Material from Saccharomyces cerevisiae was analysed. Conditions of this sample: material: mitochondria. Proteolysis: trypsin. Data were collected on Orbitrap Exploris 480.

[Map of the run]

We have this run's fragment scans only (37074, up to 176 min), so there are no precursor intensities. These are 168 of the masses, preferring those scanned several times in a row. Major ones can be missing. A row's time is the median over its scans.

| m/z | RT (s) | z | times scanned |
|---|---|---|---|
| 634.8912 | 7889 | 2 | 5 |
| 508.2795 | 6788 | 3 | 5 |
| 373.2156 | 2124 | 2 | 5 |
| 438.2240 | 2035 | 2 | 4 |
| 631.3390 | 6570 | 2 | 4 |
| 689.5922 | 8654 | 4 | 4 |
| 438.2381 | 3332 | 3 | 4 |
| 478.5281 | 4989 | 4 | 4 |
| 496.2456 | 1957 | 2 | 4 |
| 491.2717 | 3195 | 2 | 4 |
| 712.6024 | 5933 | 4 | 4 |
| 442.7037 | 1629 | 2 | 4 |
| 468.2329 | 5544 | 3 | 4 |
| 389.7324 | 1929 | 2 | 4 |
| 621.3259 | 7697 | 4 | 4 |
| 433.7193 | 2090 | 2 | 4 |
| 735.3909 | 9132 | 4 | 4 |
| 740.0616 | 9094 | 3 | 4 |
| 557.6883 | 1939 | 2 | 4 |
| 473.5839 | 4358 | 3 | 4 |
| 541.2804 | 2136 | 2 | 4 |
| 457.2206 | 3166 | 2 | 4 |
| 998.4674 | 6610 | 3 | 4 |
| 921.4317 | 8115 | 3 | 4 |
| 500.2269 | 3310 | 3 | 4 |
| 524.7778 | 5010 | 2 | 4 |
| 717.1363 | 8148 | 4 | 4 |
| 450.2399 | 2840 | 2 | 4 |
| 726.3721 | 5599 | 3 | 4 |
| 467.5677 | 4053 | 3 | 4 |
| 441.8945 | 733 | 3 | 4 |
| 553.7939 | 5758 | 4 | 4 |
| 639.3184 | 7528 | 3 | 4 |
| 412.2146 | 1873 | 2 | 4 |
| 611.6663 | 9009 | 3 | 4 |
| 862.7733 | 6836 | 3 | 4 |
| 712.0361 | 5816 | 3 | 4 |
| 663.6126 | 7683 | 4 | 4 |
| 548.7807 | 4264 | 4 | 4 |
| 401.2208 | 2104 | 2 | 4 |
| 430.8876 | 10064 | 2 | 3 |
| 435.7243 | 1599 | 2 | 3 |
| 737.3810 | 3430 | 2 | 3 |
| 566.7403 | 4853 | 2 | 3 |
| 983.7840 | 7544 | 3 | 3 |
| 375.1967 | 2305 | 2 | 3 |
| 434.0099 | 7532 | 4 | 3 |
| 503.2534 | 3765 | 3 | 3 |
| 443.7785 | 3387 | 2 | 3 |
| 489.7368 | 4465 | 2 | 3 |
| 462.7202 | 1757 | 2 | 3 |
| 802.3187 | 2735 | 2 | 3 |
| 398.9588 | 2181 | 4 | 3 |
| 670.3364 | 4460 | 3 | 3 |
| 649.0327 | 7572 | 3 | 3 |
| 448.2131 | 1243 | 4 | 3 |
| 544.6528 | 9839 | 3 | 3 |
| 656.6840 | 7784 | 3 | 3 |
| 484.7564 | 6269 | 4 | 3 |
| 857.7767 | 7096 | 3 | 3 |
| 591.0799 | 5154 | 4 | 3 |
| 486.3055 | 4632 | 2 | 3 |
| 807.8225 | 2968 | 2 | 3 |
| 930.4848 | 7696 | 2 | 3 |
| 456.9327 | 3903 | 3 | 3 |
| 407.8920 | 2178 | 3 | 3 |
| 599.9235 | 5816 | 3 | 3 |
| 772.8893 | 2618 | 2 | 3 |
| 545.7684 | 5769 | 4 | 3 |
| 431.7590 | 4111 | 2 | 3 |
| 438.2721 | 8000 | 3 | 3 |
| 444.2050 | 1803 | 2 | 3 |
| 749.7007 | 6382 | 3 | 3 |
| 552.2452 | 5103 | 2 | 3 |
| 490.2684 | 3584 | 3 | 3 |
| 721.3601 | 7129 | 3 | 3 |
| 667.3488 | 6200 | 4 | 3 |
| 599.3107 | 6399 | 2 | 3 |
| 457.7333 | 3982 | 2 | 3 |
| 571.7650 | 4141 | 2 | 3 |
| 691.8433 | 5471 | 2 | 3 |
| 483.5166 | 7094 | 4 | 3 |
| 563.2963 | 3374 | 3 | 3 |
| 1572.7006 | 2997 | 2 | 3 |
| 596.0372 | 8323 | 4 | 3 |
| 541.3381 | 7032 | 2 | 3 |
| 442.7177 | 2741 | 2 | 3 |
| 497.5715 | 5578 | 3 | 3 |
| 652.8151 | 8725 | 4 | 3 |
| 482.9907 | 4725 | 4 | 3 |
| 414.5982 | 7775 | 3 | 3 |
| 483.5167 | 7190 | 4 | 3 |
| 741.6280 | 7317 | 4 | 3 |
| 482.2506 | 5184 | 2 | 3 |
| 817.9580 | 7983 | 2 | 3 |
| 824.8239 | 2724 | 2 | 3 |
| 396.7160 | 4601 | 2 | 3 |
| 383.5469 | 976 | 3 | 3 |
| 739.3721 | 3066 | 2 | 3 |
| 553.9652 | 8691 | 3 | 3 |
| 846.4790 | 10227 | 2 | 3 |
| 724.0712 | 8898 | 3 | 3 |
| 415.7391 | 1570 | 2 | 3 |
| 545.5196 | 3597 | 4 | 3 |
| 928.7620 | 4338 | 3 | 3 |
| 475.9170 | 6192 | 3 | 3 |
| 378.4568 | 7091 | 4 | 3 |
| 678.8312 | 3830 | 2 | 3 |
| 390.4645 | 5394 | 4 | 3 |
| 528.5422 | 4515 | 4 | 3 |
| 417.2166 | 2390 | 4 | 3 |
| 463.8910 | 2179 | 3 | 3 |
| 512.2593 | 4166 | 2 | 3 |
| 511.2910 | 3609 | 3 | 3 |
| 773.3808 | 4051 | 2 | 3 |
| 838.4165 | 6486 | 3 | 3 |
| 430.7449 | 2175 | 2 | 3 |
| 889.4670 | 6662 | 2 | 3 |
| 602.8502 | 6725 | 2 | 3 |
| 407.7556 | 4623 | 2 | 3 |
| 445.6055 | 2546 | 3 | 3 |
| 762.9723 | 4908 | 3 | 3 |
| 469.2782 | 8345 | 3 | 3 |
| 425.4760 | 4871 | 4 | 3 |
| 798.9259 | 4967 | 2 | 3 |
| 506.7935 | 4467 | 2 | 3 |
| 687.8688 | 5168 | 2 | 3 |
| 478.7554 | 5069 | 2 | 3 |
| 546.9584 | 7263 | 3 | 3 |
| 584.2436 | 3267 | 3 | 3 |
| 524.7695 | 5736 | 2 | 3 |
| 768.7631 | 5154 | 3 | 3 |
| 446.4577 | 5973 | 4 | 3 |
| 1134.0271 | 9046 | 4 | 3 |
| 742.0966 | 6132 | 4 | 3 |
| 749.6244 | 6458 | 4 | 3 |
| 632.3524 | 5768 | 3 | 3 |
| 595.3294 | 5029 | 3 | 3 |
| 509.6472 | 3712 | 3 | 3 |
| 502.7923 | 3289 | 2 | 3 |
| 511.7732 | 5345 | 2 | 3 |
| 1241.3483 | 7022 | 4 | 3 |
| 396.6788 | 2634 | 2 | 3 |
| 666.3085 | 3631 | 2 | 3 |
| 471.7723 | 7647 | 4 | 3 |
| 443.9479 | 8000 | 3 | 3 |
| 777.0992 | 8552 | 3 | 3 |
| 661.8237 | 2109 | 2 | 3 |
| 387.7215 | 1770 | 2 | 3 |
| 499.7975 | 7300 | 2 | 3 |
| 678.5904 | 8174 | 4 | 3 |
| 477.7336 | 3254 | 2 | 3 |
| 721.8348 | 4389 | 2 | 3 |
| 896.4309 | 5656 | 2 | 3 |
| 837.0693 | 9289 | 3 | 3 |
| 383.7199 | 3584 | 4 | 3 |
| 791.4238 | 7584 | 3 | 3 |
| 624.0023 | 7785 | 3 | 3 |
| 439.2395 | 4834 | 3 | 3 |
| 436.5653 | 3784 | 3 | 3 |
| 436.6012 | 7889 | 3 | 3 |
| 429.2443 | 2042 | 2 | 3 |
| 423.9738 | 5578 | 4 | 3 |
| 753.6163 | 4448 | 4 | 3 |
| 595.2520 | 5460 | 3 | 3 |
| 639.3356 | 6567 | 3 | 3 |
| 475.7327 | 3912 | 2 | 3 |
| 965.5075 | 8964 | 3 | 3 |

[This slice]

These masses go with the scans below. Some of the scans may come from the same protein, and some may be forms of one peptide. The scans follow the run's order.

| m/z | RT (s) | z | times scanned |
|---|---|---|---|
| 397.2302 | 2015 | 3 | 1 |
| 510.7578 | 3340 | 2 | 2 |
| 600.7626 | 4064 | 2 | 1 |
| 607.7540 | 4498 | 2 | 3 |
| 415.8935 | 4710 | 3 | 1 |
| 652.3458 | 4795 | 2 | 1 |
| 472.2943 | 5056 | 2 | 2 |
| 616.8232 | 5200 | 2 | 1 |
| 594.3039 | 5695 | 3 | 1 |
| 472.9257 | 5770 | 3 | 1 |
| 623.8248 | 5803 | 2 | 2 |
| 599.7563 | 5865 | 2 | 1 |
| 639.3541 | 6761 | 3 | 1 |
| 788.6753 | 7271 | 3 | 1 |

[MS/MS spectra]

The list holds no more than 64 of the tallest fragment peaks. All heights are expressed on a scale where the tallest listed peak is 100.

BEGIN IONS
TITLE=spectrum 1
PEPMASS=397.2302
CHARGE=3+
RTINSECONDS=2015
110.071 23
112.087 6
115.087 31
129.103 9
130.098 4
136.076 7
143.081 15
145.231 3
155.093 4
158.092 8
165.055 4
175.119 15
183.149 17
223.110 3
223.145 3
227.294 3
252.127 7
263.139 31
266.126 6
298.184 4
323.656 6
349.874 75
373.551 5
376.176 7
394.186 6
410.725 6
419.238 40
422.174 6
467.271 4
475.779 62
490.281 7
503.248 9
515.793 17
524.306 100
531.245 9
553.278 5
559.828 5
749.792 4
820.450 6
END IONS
What each peak is:
y1+ +R	175.12
y5+	553.28
y7++ +KR	419.24
y8++ +I	475.78
y9++ +P	524.31
y9+++	349.87
y10++ +A	559.83
y10+++	373.55
b2+ +AA	143.08
y1-NH3+	158.09
y7-NH3++	410.73
y8-NH3++	467.27
y9-NH3++	515.79
a2+	115.09
imm. R-NH3	112.09
imm. Y	136.08
Proposed sequence: AAPIKRYTGGR, 0.99

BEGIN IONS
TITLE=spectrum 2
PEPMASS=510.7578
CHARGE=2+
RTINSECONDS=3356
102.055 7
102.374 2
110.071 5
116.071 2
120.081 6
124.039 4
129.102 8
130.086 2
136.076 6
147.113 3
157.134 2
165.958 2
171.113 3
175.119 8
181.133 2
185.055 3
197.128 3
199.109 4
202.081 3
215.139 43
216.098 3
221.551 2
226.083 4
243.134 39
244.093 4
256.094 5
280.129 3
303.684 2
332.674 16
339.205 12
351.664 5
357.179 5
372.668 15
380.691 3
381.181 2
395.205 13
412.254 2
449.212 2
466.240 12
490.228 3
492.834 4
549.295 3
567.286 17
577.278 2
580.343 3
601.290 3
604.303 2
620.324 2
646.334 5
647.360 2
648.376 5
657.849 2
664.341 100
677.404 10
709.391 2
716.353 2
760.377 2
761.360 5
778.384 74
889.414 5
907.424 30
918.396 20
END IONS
What each peak is:
y1+ +R	175.12
y3+ +GY	395.21
y4+ +A	466.24
y5+ +T	567.29
y6+ +P	664.34
y6++	332.67
y7+ +N	778.38
y8+ +E	907.42
b2+ +IE	243.13
b3+ +N	357.18
y4-NH3+	449.21
y6-H2O+	646.33
y7-H2O+	760.38
y7-NH3+	761.36
y7-H2O++	380.69
y7-NH3++	381.18
y8-H2O+	889.41
a2+	215.14
internal PT-CO	171.11
internal PT	199.11
internal EN-CO	216.10
internal EN-H2O	226.08
internal EN	244.09
internal PTAGY	490.23
imm. E	102.06
imm. Y	136.08
Proposed sequence: IENPTAGYR, 0.99

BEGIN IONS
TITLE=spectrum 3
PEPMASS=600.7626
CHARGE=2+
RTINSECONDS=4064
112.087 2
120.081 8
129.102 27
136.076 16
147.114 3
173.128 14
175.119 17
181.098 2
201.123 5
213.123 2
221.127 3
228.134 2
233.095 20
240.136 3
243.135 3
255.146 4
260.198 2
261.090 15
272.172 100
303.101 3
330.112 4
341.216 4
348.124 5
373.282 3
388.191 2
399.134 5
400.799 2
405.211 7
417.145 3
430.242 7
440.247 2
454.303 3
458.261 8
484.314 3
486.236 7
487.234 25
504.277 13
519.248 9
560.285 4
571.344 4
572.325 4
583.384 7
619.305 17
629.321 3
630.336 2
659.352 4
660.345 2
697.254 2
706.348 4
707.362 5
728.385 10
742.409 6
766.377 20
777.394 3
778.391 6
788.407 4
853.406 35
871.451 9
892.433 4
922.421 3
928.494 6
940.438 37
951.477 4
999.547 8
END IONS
What each peak is:
y1+ +R	175.12
y3+ +TE	405.21
y4+ +V	504.28
y5+ +D	619.31
y6+ +F	766.38
y7+ +S	853.41
y8+ +S	940.44
y9++ +P	519.25
b2+ +M[Dioxidation]P	261.09
b3+ +S	348.12
b6+ +SFD	697.25
y8-H2O+	922.42
b3-H2O+	330.11
b4-H2O+	417.15
a2+	233.10
imm. R-NH3	112.09
imm. F	120.08
Proposed sequence: M[Dioxidation]PSSFDVTER, 0.90

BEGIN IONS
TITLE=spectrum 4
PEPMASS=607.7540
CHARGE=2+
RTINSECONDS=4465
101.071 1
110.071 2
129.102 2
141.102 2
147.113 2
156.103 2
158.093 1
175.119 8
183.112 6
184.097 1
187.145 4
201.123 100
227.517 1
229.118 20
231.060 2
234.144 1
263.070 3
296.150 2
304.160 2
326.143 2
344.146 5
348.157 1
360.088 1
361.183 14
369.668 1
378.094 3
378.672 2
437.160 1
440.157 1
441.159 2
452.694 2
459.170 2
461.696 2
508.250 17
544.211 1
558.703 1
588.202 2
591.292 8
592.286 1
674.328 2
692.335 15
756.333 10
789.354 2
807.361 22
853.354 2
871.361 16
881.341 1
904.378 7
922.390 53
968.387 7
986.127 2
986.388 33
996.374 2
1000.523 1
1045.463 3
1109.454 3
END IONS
What each peak is:
y1+ +R	175.12
y2+ +E	304.16
y3+ +G	361.18
y4+ +F	508.25
y6+ +M[Oxidation]T	756.33
y6++	378.67
y7+ +D	871.36
y8+ +D	986.39
b2+ +DL	229.12
b3+ +D	344.15
b4+ +D	459.17
y1-NH3+	158.09
y5-H2O+	591.29
y5-H2O++	296.15
y6-CH4SO+	692.34
y6-H2O++	369.67
y7-CH4SO+	807.36
y7-H2O+	853.35
y8-CH4SO+	922.39
y8-H2O+	968.39
b4-H2O+	441.16
b5-H2O+	588.20
a2+	201.12
internal DD	231.06
internal DM[Oxidation]	263.07
internal DDM[Oxidation]	378.09
Proposed sequence: DLDDM[Oxidation]TFGER, 0.99

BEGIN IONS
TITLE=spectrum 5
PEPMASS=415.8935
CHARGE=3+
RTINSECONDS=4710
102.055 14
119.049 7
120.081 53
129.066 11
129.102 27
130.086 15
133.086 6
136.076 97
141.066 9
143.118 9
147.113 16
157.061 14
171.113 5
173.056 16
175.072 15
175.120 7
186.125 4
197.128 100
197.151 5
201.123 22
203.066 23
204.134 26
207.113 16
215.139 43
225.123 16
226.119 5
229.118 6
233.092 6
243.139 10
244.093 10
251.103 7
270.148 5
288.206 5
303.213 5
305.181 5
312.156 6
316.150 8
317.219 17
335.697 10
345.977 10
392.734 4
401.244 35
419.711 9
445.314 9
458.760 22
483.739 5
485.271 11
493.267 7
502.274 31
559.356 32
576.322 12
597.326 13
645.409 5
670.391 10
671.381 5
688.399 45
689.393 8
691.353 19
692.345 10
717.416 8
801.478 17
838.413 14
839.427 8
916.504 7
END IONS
What each peak is:
y1+ +K	147.11
y2+ +G	204.13
y3+ +L	317.22
y4+ +K	445.31
y5+ +N	559.36
y6+ +E	688.40
y7+ +L	801.48
y7++	401.24
y8+ +D	916.50
y8++	458.76
y9++ +S	502.27
y1-H2O+	129.10
y1-NH3+	130.09
y2-H2O+	186.13
y6-H2O+	670.39
y6-H2O++	335.70
y7-NH3++	392.73
y9-H2O++	493.27
b2-H2O+	225.12
b3-H2O+	312.16
a1+	102.06
a2+	215.14
internal LSD	316.15
internal LENK	485.27
Proposed sequence: ELSDLENKLGK, 0.99

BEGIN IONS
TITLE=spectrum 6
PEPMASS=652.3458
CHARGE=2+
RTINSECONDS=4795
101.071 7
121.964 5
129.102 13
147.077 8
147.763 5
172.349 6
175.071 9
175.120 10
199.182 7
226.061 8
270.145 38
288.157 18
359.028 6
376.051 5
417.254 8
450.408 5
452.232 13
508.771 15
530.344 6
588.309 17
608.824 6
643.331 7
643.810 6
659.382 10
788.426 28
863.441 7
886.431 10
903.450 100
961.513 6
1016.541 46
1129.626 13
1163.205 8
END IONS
What each peak is:
y1+ +R	175.12
y3+ +KN	417.25
y4+ +L	530.34
y5+ +E	659.38
y6+ +E	788.43
y7+ +D	903.45
y7++	452.23
y8+ +I	1016.54
y8++	508.77
y9+ +L	1129.63
y10++ +S	608.82
b2+ +SS	175.07
b3+ +L	288.16
y7-NH3+	886.43
b3-H2O+	270.15
a2+	147.08
prec-H2O++	643.33
Proposed sequence: SSLIDEELKNR, 0.99

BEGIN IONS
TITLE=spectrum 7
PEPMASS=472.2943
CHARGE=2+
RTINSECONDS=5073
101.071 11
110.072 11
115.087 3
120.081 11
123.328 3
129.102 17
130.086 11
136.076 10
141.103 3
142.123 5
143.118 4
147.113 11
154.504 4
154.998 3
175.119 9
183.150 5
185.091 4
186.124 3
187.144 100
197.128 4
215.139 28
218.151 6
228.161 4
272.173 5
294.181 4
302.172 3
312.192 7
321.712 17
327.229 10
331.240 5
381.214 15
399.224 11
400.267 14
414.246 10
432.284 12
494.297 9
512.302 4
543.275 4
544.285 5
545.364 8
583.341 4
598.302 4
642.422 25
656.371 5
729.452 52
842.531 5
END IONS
What each peak is:
y1+ +K	147.11
y2+ +A	218.15
y3+ +I	331.24
y4+ +T	432.28
y5+ +L	545.36
y6+ +P	642.42
y6++	321.71
y7+ +S	729.45
y8+ +L	842.53
b2+ +TL	215.14
b3+ +S	302.17
b4+ +P	399.22
b5+ +L	512.30
y1-H2O+	129.10
y1-NH3+	130.09
b2-H2O+	197.13
b4-H2O+	381.21
b5-H2O+	494.30
a2+	187.14
internal SP	185.09
internal PLT-H2O	294.18
internal PLT	312.19
Proposed sequence: TLSPLTIAK, 0.99

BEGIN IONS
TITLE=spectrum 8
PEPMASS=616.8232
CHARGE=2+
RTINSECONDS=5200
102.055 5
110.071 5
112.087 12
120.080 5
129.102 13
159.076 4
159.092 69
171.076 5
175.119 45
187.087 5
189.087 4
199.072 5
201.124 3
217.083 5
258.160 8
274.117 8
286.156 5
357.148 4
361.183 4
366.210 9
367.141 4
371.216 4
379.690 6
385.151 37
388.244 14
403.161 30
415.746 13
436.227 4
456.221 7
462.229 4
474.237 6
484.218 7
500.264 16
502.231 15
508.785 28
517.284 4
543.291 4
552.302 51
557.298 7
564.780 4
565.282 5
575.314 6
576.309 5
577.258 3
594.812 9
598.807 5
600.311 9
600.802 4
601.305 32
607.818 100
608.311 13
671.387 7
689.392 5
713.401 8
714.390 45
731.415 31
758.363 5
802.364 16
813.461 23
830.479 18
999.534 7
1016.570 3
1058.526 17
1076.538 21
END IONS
What each peak is:
y1+ +R	175.12
y3+ +GR	388.24
y4+ +E	517.28
y6+ +IT	731.42
y6++	366.21
y7+ +V	830.48
y7++	415.75
y8+ +W	1016.57
y8++	508.79
y9++ +S	552.30
b2+ +ES	217.08
b3+ +W	403.16
b4+ +V	502.23
b9+	1058.53
y3-NH3+	371.22
y5-NH3+	601.31
y6-H2O+	713.40
y6-NH3+	714.39
y7-NH3+	813.46
y8-NH3+	999.53
y9-H2O++	543.29
b2-H2O+	199.07
b3-H2O+	385.15
b4-H2O+	484.22
a1+	102.06
a2+	189.09
a4+	474.24
prec-H2O++	607.82
prec-NH3++	608.31
internal WV-CO	258.16
internal SW	274.12
internal WV	286.16
imm. R-NH3	112.09
imm. W	159.09
Proposed sequence: ESWVITEGRR, 0.99

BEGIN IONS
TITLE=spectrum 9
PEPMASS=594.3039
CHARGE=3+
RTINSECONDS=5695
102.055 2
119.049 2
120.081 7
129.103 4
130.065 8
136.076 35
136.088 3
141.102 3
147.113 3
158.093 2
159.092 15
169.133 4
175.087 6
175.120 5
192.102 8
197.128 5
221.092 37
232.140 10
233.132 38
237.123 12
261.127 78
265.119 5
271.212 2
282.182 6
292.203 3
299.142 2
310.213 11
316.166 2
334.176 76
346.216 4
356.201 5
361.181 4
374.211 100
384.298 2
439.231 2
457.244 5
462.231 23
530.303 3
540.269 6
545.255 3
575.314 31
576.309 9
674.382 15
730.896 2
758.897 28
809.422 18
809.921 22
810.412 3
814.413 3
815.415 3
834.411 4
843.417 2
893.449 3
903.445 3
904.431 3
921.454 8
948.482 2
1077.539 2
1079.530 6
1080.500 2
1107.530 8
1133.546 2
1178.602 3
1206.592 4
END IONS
What each peak is:
y1+ +R	175.12
y2+ +G	232.14
y3+ +E	361.18
y4+ +T	462.23
y5+ +I	575.31
y6+ +V	674.38
y14++	758.90
y15++ +T	809.42
b2+ +YT	265.12
b8+	834.41
b10+ +SW	1107.53
b11+ +V	1206.59
y1-NH3+	158.09
b6-NH3++	316.17
b10-H2O++	545.26
a2+	237.12
a10+	1079.53
a11+	1178.60
imm. E	102.06
imm. Y	136.08
imm. W	159.09
y15++ M+1	809.92
Proposed sequence: YTGGRIGESWVITEGR, 0.99

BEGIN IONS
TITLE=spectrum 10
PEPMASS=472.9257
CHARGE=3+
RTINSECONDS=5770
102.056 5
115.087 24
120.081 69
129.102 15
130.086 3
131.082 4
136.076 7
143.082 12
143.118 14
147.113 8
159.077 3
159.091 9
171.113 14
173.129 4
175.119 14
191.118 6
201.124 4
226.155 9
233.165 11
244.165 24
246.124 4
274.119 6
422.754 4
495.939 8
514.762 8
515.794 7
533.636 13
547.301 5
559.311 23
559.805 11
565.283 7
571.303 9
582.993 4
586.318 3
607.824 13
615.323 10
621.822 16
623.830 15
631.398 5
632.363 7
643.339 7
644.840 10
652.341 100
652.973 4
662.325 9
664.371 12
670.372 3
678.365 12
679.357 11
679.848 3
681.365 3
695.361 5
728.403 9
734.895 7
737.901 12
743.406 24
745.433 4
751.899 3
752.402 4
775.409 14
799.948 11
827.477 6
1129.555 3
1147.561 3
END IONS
What each peak is:
y1+ +R	175.12
y6+	745.43
y7++ +V	422.75
y8++ +W	515.79
y9++ +S	559.31
y10++ +E	623.83
y11++ +G	652.34
b2+ +IG	171.11
b11++	621.82
y5-NH3+	615.32
y6-NH3+	728.40
y7-NH3+	827.48
y11-H2O++	643.34
a2+	143.12
imm. E	102.06
imm. W	159.09
Proposed sequence: IGESWVITE[Methyl]GRR, 0.55 or IGESWVITEGR[Methyl]R, 0.30 or none of these, 0.15

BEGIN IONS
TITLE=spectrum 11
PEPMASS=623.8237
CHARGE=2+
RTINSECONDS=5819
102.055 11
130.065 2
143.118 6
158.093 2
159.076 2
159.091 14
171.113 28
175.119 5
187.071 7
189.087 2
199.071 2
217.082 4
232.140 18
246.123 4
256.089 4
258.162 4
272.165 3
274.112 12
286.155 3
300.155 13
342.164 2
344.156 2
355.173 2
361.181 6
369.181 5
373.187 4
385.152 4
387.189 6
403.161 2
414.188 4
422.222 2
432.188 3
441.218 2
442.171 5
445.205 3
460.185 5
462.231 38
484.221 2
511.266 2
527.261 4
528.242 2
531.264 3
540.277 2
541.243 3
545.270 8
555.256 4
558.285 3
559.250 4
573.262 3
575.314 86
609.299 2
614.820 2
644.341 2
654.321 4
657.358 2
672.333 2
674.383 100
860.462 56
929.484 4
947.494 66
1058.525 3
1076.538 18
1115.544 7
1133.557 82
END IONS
Relative to scan 9, the neutral mass is about 534.26 Da lighter. The peaks in common include scan 9's y1+, y2+, y3+, y4+, y5+ and y6+. Shifted by that mass: scan 9's b8+ to 300.16 (b3+ here), b10+ to 573.26 (b5+ here), b11+ to 672.33 (b6+ here).
What each peak is:
y1+ +R	175.12
y2+ +G	232.14
y3+ +E	361.18
y4+ +T	462.23
y5+ +I	575.31
y6+ +V	674.38
y7+ +W	860.46
y8+ +S	947.49
y9+ +E	1076.54
y10+ +G	1133.56
b2+ +IG	171.11
b3+ +E	300.16
b4+ +S	387.19
b5+ +W	573.26
b6+ +V	672.33
y1-NH3+	158.09
y3-NH3+	344.16
y4-NH3+	445.21
y5-NH3+	558.29
y6-NH3+	657.36
y7-NH3++	422.22
y8-H2O+	929.48
y9-H2O+	1058.53
y10-H2O+	1115.54
b4-H2O+	369.18
b5-H2O+	555.26
b6-H2O+	654.32
a2+	143.12
a5+	545.27
a6+	644.34
prec-H2O++	614.82
internal GE-CO	159.08
internal GE	187.07
internal ES-CO	189.09
internal ES-H2O	199.07
internal ES	217.08
internal WV-CO	258.16
internal WV	286.16
internal SWV	373.19
internal ESW-H2O	385.15
internal ESW	403.16
internal GESW	460.19
imm. E	102.06
imm. W	159.09
Proposed sequence: IGESWVITEGR, 0.99

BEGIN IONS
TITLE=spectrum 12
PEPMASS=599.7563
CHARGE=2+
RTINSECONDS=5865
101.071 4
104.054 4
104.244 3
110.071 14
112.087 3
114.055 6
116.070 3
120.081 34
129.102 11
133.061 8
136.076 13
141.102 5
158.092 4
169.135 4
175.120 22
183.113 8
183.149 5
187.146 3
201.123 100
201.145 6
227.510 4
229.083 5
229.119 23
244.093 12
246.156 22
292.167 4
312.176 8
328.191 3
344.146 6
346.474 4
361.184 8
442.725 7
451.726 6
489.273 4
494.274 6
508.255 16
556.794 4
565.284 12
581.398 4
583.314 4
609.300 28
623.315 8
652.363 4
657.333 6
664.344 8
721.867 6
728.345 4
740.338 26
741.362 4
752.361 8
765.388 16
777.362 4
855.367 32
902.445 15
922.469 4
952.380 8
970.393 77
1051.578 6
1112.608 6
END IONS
Against scan 4, this peptide measures about 16.00 Da lighter. The peaks in common include that scan's b2+, b3+, y1+, y3+ and y4+. Moved by the same mass: scan 4's y6+ to 740.34, y7+ to 855.37, y8+ to 970.39.
What each peak is:
y1+ +R	175.12
y3+ +GE	361.18
y4+ +F	508.26
y5+ +T	609.30
y6+ +M	740.34
y7+ +D	855.37
y8+ +D	970.39
b2+ +DL	229.12
b3+ +D	344.15
y1-NH3+	158.09
y8-H2O+	952.38
a2+	201.12
imm. M	104.05
imm. R-NH3	112.09
imm. F	120.08
Proposed sequence: DLDDMTFGER, 0.99

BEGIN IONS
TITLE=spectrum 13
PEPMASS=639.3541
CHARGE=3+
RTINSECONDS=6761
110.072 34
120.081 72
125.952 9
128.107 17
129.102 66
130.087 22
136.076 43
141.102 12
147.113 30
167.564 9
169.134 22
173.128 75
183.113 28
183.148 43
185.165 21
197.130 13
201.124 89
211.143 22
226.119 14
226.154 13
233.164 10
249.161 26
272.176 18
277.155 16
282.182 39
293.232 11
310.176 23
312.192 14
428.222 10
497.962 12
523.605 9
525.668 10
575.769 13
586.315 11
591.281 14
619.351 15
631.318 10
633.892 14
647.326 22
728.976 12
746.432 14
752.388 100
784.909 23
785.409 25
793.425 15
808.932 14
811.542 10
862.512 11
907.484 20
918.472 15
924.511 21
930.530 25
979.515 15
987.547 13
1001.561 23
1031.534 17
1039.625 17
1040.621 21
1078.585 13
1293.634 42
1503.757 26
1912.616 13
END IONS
What each peak is:
y1+ +K	147.11
y2+ +Y	310.18
y4+ +IY	586.32
y10+	1293.63
y10++	647.33
y12+ +PI	1503.76
y12++	752.39
y13++ +I	808.93
b2+ +VT	201.12
y1-H2O+	129.10
y1-NH3+	130.09
b2-H2O+	183.11
b3-H2O+	282.18
a2+	173.13
internal IP-CO	183.15
internal IP	211.14
internal IY-CO	249.16
internal IY	277.16
internal PIT	312.19
imm. F	120.08
imm. Y	136.08
Proposed sequence: VTVIPITDKESFIYYK, 0.90

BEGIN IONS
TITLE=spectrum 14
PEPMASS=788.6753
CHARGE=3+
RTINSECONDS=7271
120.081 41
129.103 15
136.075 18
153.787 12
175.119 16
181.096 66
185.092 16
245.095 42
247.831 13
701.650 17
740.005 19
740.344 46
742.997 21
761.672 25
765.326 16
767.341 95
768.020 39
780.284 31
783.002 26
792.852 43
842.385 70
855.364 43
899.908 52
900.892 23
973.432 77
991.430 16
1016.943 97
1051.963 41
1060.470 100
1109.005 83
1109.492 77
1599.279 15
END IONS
Relative to scan 12, this peptide measures about 1165.51 Da heavier. The peaks in common include that scan's y1+, y6+ and y7+.
What each peak is:
y1+ +R	175.12
y3++ +GE	181.10
y6+ +MTF	740.34
y7+ +D	855.36
y13++	792.85
y14++ +V	842.39
y15++ +D	899.91
y16++ +F	973.43
y17++ +S	1016.94
y18++ +S	1060.47
y19++ +P	1109.01
b2+ +M[Oxidation]P	245.10
y18-NH3++	1051.96
prec-CH4SO+++	767.34
prec-NH3+++	783.00
internal PS	185.09
imm. F	120.08
Proposed sequence: M[Oxidation]PSSFDVTERDLDDMTFGER, 0.99

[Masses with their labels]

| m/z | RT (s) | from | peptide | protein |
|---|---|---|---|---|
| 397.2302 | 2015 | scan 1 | AAPIKRYTGGR | COX26 |
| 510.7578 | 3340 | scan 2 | IENPTAGYR | MDJ2 |
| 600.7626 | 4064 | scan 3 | M[Dioxidation]PSSFDVTER | RCF1 |
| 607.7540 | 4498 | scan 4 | DLDDM[Oxidation]TFGER | RCF1 |
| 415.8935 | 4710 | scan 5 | ELSDLENKLGK | RCF1 |
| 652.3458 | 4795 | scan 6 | SSLIDEELKNR | MDJ2 |
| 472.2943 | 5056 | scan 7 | TLSPLTIAK | MDJ2 |
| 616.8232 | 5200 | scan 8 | ESWVITEGRR | COX26 |
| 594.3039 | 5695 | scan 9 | YTGGRIGESWVITEGR | COX26 |
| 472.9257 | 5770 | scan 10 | IGESWVITE[Methyl]GRR (site uncertain) | COX26 |
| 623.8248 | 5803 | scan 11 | IGESWVITEGR | COX26 |
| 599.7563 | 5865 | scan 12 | DLDDMTFGER | RCF1 |
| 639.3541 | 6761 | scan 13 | VTVIPITDKESFIYYK | YDL183C |
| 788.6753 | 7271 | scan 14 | M[Oxidation]PSSFDVTERDLDDMTFGER | RCF1 |

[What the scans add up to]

- Scans 1, 8, 9, 10 and 11: 5 peptides of Cytochrome c oxidase subunit 26, mitochondrial (COX26, Q2V2P9). These scans cover residues 13-35 of its 66 residues.
- Scans 2, 6 and 7: 3 peptides of Mitochondrial DnaJ homolog 2 (MDJ2, P42834). These scans cover residues 30-38, 44-52 and 59-69 of its 146 residues.
- Scans 3, 4, 5, 12 and 14: 4 peptides of Respiratory supercomplex factor 1, mitochondrial (RCF1, Q03713). These scans cover residues 4-23 and 148-158 of its 159 residues.